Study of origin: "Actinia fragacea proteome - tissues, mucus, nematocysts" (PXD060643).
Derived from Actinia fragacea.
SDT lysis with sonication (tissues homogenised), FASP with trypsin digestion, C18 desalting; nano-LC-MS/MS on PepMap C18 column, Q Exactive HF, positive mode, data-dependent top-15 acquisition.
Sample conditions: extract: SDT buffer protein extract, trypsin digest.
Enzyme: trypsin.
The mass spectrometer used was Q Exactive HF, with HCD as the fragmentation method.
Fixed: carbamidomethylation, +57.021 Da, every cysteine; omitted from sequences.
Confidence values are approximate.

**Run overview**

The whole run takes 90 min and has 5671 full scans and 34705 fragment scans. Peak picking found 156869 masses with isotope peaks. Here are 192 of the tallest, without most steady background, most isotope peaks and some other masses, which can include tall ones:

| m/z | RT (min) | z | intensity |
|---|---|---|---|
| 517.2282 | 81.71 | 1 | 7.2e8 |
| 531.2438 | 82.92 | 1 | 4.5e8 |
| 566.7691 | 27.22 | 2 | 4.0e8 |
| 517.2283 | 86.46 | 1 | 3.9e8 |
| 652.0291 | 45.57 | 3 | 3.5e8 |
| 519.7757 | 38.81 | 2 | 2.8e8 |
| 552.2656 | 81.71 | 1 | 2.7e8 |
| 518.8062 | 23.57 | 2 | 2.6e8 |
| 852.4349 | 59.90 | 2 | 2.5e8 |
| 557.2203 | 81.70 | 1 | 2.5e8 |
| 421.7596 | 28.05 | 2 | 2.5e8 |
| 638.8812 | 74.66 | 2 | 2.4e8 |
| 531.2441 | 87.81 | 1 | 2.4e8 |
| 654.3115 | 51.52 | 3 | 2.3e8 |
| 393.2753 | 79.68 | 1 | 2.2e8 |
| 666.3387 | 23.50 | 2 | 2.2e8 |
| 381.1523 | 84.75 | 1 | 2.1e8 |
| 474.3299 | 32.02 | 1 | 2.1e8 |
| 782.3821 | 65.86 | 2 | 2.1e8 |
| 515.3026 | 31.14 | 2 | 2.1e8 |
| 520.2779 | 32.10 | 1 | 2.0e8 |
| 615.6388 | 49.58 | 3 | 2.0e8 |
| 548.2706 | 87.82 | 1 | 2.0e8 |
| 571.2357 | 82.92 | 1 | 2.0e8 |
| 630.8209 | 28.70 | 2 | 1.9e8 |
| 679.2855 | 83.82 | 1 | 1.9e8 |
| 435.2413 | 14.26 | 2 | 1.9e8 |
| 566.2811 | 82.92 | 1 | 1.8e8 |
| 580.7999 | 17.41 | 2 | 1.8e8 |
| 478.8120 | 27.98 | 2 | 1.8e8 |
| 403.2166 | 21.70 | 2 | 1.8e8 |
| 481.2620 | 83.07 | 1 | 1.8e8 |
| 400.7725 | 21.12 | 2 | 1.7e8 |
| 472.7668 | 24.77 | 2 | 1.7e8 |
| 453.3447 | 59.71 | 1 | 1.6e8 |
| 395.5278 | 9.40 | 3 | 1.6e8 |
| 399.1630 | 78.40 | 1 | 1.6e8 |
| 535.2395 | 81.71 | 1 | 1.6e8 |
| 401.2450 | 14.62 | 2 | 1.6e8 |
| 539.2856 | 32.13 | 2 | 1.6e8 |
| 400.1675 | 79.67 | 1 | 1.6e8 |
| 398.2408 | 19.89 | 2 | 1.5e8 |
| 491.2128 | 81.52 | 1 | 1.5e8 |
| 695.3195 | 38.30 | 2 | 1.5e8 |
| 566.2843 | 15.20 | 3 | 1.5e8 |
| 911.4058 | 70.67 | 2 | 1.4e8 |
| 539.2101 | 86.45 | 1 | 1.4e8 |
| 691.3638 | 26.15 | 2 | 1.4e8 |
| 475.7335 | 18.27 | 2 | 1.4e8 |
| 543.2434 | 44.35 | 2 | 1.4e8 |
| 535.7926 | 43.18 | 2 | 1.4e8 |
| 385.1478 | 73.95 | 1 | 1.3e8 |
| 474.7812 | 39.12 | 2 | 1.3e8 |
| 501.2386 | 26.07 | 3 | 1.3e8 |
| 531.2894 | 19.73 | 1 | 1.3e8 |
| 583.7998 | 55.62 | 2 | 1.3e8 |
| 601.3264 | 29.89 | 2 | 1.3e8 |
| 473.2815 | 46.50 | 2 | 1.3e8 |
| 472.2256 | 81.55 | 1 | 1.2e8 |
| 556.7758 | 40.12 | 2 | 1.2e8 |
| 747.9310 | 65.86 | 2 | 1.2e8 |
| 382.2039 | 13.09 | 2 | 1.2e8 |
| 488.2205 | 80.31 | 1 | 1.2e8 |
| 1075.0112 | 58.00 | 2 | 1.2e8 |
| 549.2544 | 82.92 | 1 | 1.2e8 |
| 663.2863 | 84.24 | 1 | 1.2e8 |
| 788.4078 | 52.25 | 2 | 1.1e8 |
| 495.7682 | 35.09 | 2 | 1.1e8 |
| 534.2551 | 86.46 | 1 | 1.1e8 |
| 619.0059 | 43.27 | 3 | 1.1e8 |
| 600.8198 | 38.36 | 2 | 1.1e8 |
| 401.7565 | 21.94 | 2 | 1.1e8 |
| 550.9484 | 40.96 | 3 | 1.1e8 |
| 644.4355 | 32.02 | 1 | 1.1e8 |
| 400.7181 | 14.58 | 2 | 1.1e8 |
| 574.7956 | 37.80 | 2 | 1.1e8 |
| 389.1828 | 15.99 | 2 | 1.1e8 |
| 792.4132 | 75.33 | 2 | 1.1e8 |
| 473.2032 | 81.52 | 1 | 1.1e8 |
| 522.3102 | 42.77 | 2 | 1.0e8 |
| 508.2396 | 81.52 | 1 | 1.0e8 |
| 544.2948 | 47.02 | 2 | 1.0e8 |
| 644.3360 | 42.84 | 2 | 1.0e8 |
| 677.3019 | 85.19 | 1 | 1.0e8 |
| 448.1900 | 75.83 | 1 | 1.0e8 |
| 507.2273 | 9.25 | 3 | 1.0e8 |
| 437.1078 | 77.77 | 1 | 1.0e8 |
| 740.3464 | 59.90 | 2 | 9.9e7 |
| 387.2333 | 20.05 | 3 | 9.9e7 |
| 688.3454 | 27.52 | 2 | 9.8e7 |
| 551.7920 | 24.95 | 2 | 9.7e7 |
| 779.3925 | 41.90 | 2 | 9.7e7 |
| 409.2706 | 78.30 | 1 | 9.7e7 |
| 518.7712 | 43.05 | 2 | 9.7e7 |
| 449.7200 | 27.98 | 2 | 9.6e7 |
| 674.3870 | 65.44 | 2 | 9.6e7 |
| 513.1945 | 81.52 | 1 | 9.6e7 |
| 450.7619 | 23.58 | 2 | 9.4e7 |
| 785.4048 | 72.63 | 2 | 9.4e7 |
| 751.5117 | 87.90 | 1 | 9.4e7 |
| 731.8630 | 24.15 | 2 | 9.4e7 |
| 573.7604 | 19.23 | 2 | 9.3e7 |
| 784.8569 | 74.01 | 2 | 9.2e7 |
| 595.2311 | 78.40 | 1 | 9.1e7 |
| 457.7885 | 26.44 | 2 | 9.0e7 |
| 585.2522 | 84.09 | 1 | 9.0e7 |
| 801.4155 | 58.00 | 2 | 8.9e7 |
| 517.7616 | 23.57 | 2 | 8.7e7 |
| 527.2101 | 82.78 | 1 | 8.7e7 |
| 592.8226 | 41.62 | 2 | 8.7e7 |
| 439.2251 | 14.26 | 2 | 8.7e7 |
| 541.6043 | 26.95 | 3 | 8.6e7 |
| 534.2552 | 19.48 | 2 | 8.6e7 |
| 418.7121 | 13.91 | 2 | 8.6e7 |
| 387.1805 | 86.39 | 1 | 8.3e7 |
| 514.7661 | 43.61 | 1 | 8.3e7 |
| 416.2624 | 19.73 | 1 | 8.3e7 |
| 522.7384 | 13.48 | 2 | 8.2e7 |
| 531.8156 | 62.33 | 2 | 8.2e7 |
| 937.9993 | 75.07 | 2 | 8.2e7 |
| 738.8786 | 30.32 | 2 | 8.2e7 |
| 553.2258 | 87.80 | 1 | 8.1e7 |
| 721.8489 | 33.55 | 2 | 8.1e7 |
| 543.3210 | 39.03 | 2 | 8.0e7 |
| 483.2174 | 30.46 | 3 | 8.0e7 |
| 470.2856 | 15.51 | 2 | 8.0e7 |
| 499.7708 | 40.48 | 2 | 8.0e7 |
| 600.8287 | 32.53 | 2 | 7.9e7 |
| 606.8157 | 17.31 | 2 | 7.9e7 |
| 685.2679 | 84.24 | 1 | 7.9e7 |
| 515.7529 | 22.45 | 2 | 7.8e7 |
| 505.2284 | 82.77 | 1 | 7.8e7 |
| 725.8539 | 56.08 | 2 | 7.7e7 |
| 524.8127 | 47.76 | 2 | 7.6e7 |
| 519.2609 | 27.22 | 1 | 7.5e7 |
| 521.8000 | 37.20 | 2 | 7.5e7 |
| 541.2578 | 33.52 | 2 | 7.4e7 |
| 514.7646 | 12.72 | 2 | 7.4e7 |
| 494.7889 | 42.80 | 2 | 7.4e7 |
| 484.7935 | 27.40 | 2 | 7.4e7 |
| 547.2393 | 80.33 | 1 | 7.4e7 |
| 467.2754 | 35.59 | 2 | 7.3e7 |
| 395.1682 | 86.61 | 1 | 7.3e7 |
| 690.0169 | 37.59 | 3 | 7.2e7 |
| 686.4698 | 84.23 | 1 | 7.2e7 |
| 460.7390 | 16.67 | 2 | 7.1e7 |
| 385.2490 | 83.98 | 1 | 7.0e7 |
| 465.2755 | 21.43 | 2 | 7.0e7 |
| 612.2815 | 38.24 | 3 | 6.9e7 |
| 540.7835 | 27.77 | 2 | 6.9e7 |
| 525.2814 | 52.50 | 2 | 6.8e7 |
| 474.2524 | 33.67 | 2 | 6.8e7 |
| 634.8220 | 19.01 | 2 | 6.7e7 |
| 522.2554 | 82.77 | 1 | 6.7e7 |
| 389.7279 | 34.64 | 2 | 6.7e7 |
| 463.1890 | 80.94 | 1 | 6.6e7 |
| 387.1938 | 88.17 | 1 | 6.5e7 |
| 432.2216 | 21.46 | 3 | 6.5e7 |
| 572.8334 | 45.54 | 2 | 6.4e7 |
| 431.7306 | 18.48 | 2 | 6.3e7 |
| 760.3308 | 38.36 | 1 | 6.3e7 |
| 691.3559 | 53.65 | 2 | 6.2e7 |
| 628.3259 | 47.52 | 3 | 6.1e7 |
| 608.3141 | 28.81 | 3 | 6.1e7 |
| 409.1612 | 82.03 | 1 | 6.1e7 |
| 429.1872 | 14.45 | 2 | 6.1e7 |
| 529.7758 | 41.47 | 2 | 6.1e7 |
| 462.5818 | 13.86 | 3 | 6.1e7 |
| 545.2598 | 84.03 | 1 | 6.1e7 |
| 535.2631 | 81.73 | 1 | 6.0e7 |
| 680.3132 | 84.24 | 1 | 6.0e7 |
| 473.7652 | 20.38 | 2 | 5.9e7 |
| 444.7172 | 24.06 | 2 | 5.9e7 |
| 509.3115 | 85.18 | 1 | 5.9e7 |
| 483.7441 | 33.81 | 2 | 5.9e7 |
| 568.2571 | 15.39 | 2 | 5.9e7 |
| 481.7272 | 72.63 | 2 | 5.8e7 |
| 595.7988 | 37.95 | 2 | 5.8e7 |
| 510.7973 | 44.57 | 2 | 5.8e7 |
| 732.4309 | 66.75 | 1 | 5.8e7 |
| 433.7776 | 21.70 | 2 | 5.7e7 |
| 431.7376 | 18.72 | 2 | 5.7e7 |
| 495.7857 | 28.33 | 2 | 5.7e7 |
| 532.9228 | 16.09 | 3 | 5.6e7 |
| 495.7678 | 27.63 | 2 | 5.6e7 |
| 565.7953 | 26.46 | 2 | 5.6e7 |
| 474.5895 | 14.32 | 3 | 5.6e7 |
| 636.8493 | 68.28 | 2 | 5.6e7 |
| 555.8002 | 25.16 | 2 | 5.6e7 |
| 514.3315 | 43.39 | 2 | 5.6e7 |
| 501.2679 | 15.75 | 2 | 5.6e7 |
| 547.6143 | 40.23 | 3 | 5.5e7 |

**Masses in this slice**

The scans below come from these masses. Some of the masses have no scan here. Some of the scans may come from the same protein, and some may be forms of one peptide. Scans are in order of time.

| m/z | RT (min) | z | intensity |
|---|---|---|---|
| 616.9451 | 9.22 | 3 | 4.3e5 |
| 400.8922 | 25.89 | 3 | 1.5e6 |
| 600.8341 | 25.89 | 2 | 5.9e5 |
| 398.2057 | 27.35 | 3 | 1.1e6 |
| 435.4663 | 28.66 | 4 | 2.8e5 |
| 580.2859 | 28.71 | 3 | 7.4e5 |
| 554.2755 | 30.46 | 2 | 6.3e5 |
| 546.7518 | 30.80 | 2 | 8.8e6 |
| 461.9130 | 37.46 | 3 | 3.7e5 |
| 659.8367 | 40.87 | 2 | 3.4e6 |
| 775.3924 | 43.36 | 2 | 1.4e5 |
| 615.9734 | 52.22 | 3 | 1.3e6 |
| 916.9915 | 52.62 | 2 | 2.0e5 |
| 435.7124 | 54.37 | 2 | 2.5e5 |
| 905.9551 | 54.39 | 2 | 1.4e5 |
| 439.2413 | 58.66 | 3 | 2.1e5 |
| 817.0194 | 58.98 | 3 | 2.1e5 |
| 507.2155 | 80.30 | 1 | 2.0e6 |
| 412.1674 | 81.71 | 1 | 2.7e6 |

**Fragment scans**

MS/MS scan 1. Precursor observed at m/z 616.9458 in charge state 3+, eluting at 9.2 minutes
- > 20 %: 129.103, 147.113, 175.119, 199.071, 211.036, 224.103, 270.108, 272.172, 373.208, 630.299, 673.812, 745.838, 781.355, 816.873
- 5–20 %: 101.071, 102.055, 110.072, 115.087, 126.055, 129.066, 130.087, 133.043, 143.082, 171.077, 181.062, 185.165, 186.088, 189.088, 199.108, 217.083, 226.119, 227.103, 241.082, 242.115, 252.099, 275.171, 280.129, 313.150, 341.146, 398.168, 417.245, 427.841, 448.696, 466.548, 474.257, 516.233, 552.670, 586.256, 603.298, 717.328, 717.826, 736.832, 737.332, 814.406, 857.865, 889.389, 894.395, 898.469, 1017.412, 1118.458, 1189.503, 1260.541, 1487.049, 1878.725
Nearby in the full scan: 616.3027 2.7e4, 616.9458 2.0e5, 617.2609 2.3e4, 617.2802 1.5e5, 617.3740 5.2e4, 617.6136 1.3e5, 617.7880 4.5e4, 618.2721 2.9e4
Putative peptide: ESAAGSSGAAGREDETPEK
Reliability: 99%
Fragment assignments: 147.113 = y1, 373.208 = y3, 474.257 = y4, 603.298 = y5, 630.299 = y12(2+), 673.812 = y13(2+), 717.328 = y14(2+), 745.838 = y15(2+), 781.355 = y16(2+), 816.873 = y17(2+), 217.083 = b2, 129.103 = y1-H2O, 130.087 = y1-NH3, 736.832 = y15-H2O(2+), 737.332 = y15-NH3(2+), 199.071 = b2-H2O, 270.108 = b3-H2O, 341.146 = b4-H2O, 398.168 = b5-H2O, 102.055 = a1, 189.088 = a2, 101.071 = internal AG-CO, 115.087 = internal AA-CO, 129.066 = internal AG, 143.082 = internal AA, 199.108 = internal TP, 227.103 = internal PE, 717.826 = y14(2+) M+1

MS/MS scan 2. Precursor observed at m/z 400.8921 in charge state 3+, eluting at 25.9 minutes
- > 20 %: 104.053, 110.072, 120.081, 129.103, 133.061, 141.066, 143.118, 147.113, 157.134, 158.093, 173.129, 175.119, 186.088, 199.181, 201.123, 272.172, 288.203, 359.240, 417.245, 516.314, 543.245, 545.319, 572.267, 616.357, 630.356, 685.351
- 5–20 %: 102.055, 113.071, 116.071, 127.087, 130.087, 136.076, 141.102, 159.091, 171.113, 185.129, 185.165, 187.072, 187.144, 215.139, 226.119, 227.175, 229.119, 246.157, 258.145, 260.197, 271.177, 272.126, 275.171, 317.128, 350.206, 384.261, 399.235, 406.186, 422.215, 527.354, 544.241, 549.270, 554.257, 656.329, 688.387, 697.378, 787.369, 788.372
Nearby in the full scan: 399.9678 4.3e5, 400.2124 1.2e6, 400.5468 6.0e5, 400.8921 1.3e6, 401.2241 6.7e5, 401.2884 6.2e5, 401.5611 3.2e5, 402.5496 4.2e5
Putative peptide: KEAGEGLVELR
Reliability: 99%
Fragment assignments: 175.119 = y1, 288.203 = y2, 417.245 = y3, 516.314 = y4, 258.145 = b2, 572.267 = b6, 685.351 = b7, 158.093 = y1-NH3, 271.177 = y2-NH3, 399.235 = y3-H2O, 554.257 = b6-H2O, 102.055 = Imm-E

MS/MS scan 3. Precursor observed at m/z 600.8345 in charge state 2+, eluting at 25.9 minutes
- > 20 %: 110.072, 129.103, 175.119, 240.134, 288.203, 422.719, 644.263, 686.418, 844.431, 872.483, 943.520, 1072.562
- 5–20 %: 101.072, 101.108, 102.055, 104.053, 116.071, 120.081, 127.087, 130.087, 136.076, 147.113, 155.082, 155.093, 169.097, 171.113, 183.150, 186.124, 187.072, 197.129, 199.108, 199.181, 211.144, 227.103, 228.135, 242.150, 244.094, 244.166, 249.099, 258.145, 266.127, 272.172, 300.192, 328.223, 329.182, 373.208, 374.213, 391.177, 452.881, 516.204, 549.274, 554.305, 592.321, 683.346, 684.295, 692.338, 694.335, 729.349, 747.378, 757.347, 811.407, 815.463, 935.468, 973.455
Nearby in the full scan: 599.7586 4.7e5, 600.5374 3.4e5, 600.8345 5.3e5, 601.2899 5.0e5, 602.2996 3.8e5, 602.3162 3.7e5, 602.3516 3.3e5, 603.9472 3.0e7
The same neutral mass as scan 2, in a different charge state and at about the same time. Shared peaks include scan 2's b2, y1 and y2.
Putative peptide: KEAGEGLVELR
Reliability: 99%
Fragment assignments: 175.119 = y1, 288.203 = y2, 686.418 = y6, 815.463 = y7, 872.483 = y8, 943.520 = y9, 1072.562 = y10, 258.145 = b2, 329.182 = b3, 240.134 = b2-H2O, 101.108 = a1, 592.321 = prec-NH3(2+), 244.094 = internal GEG, 102.055 = Imm-E

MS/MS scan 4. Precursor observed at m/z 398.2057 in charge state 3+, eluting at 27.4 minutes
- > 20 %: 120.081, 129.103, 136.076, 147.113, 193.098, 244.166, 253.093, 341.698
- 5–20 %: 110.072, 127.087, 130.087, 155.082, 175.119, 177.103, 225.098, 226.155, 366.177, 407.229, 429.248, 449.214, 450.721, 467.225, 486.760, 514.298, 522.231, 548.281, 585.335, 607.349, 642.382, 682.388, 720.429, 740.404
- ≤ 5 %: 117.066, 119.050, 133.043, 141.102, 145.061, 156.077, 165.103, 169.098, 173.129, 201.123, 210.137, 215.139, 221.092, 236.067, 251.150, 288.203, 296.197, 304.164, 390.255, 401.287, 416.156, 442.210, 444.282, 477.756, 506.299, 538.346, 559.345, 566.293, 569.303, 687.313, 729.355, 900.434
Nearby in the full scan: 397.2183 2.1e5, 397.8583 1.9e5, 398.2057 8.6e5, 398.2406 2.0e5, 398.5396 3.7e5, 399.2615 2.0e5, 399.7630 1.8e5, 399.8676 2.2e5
Putative peptide: GYDHLTVYPK
Reliability: 99%
Fragment assignments: 147.113 = y1, 244.166 = y2, 407.229 = y3, 506.299 = y4, 607.349 = y5, 720.429 = y6, 429.248 = y7(2+), 486.760 = y8(2+), 221.092 = b2, 687.313 = b6, 129.103 = y1-H2O, 130.087 = y1-NH3, 226.155 = y2-H2O, 477.756 = y8-H2O(2+), 193.098 = a2, 173.129 = internal TV-CO, 201.123 = internal TV, 215.139 = internal LT, 225.098 = internal DH-CO, 251.150 = internal HL, 253.093 = internal DH, 366.177 = internal DHL, 416.156 = internal YDH, 467.225 = internal DHLT, 110.072 = Imm-H, 136.076 = Imm-Y

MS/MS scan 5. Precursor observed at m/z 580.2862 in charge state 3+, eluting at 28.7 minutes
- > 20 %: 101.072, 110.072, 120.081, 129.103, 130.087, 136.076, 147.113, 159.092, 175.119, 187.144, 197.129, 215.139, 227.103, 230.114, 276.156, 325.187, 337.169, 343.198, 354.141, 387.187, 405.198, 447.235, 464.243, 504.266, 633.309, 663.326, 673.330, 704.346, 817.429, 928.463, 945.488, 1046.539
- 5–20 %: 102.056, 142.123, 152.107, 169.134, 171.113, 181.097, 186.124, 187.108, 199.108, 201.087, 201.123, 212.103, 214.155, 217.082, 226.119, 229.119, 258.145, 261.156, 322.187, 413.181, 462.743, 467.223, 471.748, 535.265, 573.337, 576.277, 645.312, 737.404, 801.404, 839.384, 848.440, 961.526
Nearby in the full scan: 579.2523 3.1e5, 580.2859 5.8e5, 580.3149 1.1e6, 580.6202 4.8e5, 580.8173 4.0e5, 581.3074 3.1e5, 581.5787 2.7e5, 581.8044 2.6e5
Putative peptide: TDHIKDELNPEWNK
Reliability: 99%
Fragment assignments: 147.113 = y1, 261.156 = y2, 447.235 = y3, 576.277 = y4, 673.330 = y5, 337.169 = y5(2+), 217.082 = b2, 354.141 = b3, 467.223 = b4, 839.384 = b7, 129.103 = y1-H2O, 130.087 = y1-NH3, 325.187 = internal LNP, 413.181 = internal PEW, 102.056 = Imm-E, 110.072 = Imm-H, 159.092 = Imm-W

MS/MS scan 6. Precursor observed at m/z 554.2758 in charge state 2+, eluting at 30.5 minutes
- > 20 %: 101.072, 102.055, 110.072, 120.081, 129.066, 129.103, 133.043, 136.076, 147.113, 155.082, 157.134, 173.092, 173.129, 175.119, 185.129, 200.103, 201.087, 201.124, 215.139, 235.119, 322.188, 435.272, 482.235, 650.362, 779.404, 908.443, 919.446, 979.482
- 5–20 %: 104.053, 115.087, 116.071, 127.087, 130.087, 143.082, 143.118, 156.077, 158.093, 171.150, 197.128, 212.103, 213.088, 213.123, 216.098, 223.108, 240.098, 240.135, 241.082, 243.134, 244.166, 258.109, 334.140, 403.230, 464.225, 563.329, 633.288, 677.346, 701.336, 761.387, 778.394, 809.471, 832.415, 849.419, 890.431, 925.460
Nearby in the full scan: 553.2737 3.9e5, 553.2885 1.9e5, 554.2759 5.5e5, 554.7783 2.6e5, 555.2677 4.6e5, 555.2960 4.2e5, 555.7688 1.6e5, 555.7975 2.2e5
Putative peptide: GAAEESQLFR
Reliability: 99%
Fragment assignments: 175.119 = y1, 322.188 = y2, 435.272 = y3, 563.329 = y4, 650.362 = y5, 779.404 = y6, 908.443 = y7, 979.482 = y8, 129.066 = b2, 200.103 = b3, 158.093 = y1-NH3, 761.387 = y6-H2O, 890.431 = y7-H2O, 101.072 = a2, 102.055 = Imm-E, 120.081 = Imm-F

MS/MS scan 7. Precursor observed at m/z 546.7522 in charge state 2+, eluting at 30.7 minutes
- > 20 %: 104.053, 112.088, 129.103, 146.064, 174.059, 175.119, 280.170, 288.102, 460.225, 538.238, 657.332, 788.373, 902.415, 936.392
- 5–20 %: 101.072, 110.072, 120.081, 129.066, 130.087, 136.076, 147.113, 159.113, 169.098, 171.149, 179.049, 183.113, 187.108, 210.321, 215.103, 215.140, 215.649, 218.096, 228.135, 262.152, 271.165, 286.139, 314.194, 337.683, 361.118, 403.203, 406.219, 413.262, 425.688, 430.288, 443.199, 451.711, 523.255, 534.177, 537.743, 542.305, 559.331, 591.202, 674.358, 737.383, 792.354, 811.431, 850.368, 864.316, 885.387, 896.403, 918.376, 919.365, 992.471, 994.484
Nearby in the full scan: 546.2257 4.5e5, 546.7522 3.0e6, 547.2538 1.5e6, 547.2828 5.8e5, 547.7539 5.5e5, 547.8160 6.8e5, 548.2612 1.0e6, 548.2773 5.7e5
Putative peptide: [Acetyl]-MNMDEVRR
Reliability: 99%
Fragment assignments: 175.119 = y1, 430.288 = y3, 559.331 = y4, 280.170 = y4(2+), 674.358 = y5, 337.683 = y5(2+), 403.203 = y6(2+), 460.225 = y7(2+), 174.059 = b1, 288.102 = b2, 918.376 = b7, 314.194 = y2-NH3, 413.262 = y3-NH3, 542.305 = y4-NH3, 271.165 = y4-H2O(2+), 657.332 = y5-NH3, 788.373 = y6-NH3, 902.415 = y7-NH3, 451.711 = y7-NH3(2+), 146.064 = a1, 537.743 = prec-H2O(2+), 538.238 = prec-NH3(2+), 361.118 = internal NMD, 104.053 = Imm-M, 112.088 = Imm-R-NH3

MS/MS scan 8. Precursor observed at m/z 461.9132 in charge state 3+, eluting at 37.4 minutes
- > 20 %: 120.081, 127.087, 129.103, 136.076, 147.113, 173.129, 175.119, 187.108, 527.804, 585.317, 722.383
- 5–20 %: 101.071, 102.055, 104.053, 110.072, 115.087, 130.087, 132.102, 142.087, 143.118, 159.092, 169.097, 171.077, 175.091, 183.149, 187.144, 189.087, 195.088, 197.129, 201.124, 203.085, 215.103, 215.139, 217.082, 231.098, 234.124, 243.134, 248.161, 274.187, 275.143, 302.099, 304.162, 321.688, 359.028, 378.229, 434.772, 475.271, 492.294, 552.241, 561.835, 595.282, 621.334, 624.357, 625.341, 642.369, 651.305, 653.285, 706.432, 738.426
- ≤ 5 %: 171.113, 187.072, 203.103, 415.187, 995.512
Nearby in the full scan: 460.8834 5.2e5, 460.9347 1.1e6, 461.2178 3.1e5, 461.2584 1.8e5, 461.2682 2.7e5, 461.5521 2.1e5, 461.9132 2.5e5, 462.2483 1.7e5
Putative peptide: DVDGEILPVRDR
Reliability: 99%
Fragment assignments: 175.119 = y1, 642.369 = y5, 321.688 = y5(2+), 378.229 = y6(2+), 434.772 = y7(2+), 527.804 = y9(2+), 585.317 = y10(2+), 215.103 = b2, 624.357 = y5-H2O, 625.341 = y5-NH3, 738.426 = y6-NH3, 187.108 = a2, 302.099 = internal DGE, 102.055 = Imm-E

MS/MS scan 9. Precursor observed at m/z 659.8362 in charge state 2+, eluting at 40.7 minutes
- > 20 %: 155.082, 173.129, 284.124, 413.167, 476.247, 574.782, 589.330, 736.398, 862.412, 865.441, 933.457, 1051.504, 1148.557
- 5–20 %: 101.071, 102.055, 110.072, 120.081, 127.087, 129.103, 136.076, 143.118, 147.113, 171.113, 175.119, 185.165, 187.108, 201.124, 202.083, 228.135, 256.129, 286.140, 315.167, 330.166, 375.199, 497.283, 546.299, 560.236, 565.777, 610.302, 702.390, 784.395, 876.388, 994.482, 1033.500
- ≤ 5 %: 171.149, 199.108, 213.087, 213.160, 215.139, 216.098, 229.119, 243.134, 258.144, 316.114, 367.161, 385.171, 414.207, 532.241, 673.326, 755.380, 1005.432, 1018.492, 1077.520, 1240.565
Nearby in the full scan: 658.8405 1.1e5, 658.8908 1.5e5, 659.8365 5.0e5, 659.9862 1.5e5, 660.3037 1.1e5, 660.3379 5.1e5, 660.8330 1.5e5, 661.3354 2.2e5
Putative peptide: GDLVACGVLSGNR via the M+1 peak
Reliability: 85%
Other possibilities: something unlisted (confidence 15%)
Fragment assignments: 175.119 = y1, 546.299 = y5, 702.390 = y7, 862.412 = y8, 933.457 = y9, 286.140 = b3, 258.144 = a3

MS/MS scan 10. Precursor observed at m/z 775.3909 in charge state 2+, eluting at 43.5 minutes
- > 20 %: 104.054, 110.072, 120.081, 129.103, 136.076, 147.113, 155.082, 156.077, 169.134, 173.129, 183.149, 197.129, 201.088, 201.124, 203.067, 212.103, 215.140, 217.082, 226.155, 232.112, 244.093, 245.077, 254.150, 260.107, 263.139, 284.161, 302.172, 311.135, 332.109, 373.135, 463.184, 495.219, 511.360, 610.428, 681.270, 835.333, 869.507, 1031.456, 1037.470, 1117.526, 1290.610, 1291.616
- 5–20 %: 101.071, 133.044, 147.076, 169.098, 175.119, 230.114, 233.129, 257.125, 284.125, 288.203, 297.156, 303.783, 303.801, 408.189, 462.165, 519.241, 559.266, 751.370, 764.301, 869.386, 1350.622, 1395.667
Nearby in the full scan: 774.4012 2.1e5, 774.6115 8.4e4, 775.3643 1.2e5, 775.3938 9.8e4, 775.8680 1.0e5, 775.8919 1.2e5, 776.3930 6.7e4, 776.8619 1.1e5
Putative peptide: KVVLAVDGSPYSDEA
Reliability: 60%
Other possibilities: something unlisted (confidence 40%)
Fragment assignments: 681.270 = y6, 511.360 = b5, 610.428 = b6, 869.507 = b9, 201.088 = y2-H2O, 136.076 = Imm-Y

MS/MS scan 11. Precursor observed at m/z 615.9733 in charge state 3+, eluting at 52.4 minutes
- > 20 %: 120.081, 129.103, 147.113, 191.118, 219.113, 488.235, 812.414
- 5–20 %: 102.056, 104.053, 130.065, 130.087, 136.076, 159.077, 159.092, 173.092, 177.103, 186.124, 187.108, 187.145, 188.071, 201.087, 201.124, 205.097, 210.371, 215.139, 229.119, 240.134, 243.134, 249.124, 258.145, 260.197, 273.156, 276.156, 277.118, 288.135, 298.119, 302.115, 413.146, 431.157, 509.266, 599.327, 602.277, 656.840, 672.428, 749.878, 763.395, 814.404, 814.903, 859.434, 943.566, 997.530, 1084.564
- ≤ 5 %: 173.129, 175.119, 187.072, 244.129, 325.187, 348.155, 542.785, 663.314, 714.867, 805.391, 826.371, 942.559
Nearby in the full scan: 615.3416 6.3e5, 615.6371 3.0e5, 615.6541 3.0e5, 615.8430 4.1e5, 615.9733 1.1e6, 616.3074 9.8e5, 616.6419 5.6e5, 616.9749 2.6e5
Putative peptide: AFEWDLSGKPLNPDEK
Reliability: 99%
Fragment assignments: 147.113 = y1, 276.156 = y2, 488.235 = y4, 602.277 = y5, 812.414 = y7, 997.530 = y9, 1084.564 = y10, 542.785 = y10(2+), 599.327 = y11(2+), 656.840 = y12(2+), 749.878 = y13(2+), 814.404 = y14(2+), 219.113 = b2, 348.155 = b3, 129.103 = y1-H2O, 130.087 = y1-NH3, 258.145 = y2-H2O, 805.391 = y14-H2O(2+), 191.118 = a2, 173.129 = internal LS-CO, 186.124 = internal GK, 201.124 = internal LS, 229.119 = internal DL, 249.124 = internal FE-CO, 273.156 = internal SGK, 277.118 = internal FE, 302.115 = internal WD, 325.187 = internal PLN, 413.146 = internal EWD-H2O, 431.157 = internal EWD, 102.056 = Imm-E, 120.081 = Imm-F, 159.092 = Imm-W, 814.903 = y14(2+) M+1

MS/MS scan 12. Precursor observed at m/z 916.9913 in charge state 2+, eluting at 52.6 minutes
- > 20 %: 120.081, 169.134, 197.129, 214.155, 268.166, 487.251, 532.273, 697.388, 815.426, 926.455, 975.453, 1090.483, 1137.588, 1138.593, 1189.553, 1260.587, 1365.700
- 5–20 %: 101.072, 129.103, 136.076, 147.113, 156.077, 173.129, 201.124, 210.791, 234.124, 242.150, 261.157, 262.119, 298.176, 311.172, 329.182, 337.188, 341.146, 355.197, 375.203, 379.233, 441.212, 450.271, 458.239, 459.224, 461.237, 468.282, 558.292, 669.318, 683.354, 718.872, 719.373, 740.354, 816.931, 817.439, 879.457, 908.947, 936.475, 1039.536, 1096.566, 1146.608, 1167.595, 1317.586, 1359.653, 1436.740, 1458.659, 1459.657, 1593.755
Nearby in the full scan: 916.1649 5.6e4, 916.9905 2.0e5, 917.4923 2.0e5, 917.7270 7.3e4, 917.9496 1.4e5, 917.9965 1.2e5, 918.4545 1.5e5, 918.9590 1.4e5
Putative peptide: SLPVAPTAGIGGDPIPENK
Reliability: 99%
Fragment assignments: 147.113 = y1, 261.157 = y2, 487.251 = y4, 697.388 = y6, 926.455 = y9, 1039.536 = y10, 1096.566 = y11, 1167.595 = y12, 1365.700 = y14, 683.354 = y14(2+), 1436.740 = y15, 718.872 = y15(2+), 816.931 = y17(2+), 201.124 = b2, 298.176 = b3, 468.282 = b5, 129.103 = y1-H2O, 379.233 = b4-H2O, 450.271 = b5-H2O, 173.129 = a2, 242.150 = internal AGI, 268.166 = internal PVA, 341.146 = internal PEN, 719.373 = y15(2+) M+1, 817.439 = y17(2+) M+1

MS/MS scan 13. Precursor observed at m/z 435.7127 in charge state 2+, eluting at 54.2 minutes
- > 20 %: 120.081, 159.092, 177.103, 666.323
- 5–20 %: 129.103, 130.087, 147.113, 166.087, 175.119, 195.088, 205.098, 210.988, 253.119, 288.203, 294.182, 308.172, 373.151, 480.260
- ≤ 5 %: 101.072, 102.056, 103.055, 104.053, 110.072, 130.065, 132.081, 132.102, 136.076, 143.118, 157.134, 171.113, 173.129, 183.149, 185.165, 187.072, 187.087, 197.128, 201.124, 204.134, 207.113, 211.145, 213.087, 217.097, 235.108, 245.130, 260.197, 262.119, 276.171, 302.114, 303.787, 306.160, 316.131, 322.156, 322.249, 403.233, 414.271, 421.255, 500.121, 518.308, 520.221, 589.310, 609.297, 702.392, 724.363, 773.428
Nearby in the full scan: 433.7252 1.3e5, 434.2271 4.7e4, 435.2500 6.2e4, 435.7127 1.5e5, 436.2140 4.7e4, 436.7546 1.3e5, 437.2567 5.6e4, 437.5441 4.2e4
Putative peptide: GFGEWFK
Reliability: 98%
Fragment assignments: 147.113 = y1, 294.182 = y2, 480.260 = y3, 609.297 = y4, 666.323 = y5, 205.098 = b2, 262.119 = b3, 129.103 = y1-H2O, 130.087 = y1-NH3, 276.171 = y2-H2O, 187.087 = b2-H2O, 373.151 = b4-H2O, 177.103 = a2, 187.072 = internal GE, 316.131 = internal EW, 520.221 = internal FGEW, 102.056 = Imm-E, 120.081 = Imm-F, 159.092 = Imm-W

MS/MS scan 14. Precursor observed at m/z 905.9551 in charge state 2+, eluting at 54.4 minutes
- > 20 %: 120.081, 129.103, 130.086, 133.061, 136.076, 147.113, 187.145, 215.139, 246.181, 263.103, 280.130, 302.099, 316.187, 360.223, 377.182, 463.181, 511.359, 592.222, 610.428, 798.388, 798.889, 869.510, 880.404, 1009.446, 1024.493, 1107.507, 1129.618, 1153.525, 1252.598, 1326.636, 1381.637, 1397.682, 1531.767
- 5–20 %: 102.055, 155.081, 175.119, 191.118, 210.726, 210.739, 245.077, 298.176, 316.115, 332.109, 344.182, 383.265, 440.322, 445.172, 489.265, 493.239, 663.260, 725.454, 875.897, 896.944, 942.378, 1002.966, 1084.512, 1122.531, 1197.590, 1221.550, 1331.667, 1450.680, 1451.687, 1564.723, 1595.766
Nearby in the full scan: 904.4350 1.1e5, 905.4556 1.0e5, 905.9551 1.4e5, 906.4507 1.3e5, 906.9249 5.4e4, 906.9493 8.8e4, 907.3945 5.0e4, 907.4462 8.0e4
Putative peptide: KVVLAVDGSPYSDEAFN
Reliability: 90%
Fragment assignments: 133.061 = y1, 280.130 = y2, 942.378 = y8, 440.322 = b4, 511.359 = b5, 610.428 = b6, 725.454 = b7, 869.510 = b9, 1129.618 = b11, 1331.667 = b13, 1531.767 = b15, 263.103 = y2-NH3, 463.181 = y4-NH3, 896.944 = prec-H2O(2+), 316.115 = internal DEA, 332.109 = internal SDE, 383.265 = internal VVLA, 592.222 = internal PYSDE, 663.260 = internal PYSDEA, 102.055 = Imm-E, 120.081 = Imm-F, 136.076 = Imm-Y

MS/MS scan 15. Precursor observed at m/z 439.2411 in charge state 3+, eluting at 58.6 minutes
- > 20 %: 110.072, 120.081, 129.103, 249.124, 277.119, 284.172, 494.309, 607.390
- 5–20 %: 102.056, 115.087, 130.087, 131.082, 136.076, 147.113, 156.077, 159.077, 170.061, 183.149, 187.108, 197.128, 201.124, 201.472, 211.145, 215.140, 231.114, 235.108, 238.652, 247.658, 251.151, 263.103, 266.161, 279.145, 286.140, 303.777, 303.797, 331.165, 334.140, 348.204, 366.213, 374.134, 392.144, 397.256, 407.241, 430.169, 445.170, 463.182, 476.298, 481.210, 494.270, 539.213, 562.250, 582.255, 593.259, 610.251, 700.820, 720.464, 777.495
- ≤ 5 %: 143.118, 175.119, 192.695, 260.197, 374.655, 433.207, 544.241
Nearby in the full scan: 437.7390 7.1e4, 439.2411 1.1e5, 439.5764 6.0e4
Putative peptide: FEFDAVIPLHK
Reliability: 99%
Fragment assignments: 147.113 = y1, 284.172 = y2, 397.256 = y3, 494.309 = y4, 247.658 = y4(2+), 607.390 = y5, 777.495 = y7, 277.119 = b2, 539.213 = b4, 610.251 = b5, 129.103 = y1-H2O, 130.087 = y1-NH3, 266.161 = y2-H2O, 476.298 = y4-H2O, 249.124 = a2, 582.255 = a5, 183.149 = internal IP-CO, 211.145 = internal IP, 235.108 = internal FD-CO, 251.151 = internal LH, 263.103 = internal FD, 286.140 = internal DAV, 334.140 = internal FDA, 348.204 = internal PLH, 374.134 = internal EFD-H2O, 392.144 = internal EFD, 433.207 = internal FDAV, 463.182 = internal EFDA, 102.056 = Imm-E, 110.072 = Imm-H, 120.081 = Imm-F

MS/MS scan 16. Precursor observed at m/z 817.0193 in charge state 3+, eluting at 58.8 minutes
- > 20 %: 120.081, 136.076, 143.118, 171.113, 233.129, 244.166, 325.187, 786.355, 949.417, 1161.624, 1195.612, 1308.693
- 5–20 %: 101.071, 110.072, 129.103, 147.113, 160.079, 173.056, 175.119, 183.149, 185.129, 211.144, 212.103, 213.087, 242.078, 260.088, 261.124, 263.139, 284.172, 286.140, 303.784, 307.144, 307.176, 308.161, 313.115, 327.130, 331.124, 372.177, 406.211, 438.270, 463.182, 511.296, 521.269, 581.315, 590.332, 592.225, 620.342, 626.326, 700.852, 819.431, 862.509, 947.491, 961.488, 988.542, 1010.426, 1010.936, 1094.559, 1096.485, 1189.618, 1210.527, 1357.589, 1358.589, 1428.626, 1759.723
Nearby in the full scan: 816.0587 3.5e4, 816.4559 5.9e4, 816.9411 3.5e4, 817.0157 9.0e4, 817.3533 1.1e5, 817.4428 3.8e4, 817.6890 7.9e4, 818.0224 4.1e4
Putative peptide: AVDGSPYSDEAFNFYCDNLHK
Reliability: 99%
Fragment assignments: 147.113 = y1, 284.172 = y2, 511.296 = y4, 626.326 = y5, 786.355 = y6, 949.417 = y7, 1096.485 = y8, 1210.527 = y9, 1357.589 = y10, 1428.626 = y11, 1759.723 = y14, 1010.426 = y16(2+), 171.113 = b2, 286.140 = b3, 129.103 = y1-H2O, 143.118 = a2, 242.078 = internal DGS-H2O, 260.088 = internal DGS, 463.182 = internal PYSD, 592.225 = internal PYSDE, 110.072 = Imm-H, 120.081 = Imm-F, 136.076 = Imm-Y, 1010.936 = y16(2+) M+1, 1358.589 = y10 M+1

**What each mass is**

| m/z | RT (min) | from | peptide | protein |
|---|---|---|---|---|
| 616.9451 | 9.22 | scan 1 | ESAAGSSGAAGREDETPEK | Deoxynucleoside triphosphate triphosphohydrolase SAMHD1-like (A0A6P8IA25) |
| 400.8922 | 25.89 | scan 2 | KEAGEGLVELR | Prohibitin (A0A6P8HVK6) |
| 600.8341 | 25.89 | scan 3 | KEAGEGLVELR | Prohibitin (A0A6P8HVK6) |
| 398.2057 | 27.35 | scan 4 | GYDHLTVYPK | Myoferlin-like isoform X1 (A0A6P8HCV5) |
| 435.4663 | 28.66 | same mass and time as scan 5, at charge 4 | TDHIKDELNPEWNK | Myoferlin-like isoform X1 (A0A6P8HCV5) |
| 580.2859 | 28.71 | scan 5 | TDHIKDELNPEWNK | Myoferlin-like isoform X1 (A0A6P8HCV5) |
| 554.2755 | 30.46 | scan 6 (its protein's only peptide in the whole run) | GAAEESQLFR | Probable caffeoyl-CoA O-methyltransferase 1 (A0A6P8H3R2) (rests on one peptide) |
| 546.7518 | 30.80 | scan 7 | [Acetyl]-MNMDEVRR | Calpain-B-like isoform X1 (A0A6P8HTG6) |
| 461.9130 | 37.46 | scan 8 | DVDGEILPVRDR | Myoferlin-like isoform X1 (A0A6P8HCV5) |
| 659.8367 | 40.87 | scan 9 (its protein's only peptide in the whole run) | GDLVACGVLSGNR via the M+1 peak | Cytoplasmic aconitate hydratase (A0A6P8J4I9) (rests on one peptide) |
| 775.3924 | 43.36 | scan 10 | KVVLAVDGSPYSDEA (uncertain) | Uncharacterized protein LOC116304096 (A0A6P8IR66), if the peptide is right |
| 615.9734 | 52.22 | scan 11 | AFEWDLSGKPLNPDEK | Myoferlin-like isoform X1 (A0A6P8HCV5) |
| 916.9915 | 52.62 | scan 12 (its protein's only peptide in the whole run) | SLPVAPTAGIGGDPIPENK | EF-hand domain-containing protein 1-like (A0A6P8HRE0) (rests on one peptide) |
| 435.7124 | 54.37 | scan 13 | GFGEWFK | Deoxynucleoside triphosphate triphosphohydrolase SAMHD1-like (A0A6P8IA25) |
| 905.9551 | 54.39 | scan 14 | KVVLAVDGSPYSDEAFN | Uncharacterized protein LOC116304096 (A0A6P8IR66) |
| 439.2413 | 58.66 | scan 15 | FEFDAVIPLHK | Myoferlin-like isoform X1 (A0A6P8HCV5) |
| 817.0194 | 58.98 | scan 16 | AVDGSPYSDEAFNFYCDNLHK | Uncharacterized protein LOC116304096 (A0A6P8IR66) |
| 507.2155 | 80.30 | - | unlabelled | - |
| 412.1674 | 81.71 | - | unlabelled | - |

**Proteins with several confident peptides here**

- Scans 1 and 13: 2 peptides of Deoxynucleoside triphosphate triphosphohydrolase SAMHD1-like (LOC116299490, A0A6P8IA25, Actinia tenebrosa). These scans cover residues 456-462 and 470-488 of its 509 residues.
- Scans 4, 5, 8, 11 and 15: 5 peptides of Myoferlin-like isoform X1 (LOC116291256, A0A6P8HCV5, Actinia tenebrosa). These scans cover residues 36-65, 1304-1315, 1605-1614 and 1745-1755 of its 2198 residues.
- Scans 14 and 16: 2 peptides of Uncharacterized protein LOC116304096 (LOC116304096, A0A6P8IR66, Actinia tenebrosa). These scans cover residues 5-29 of its 168 residues. Scan 10 may belong here too.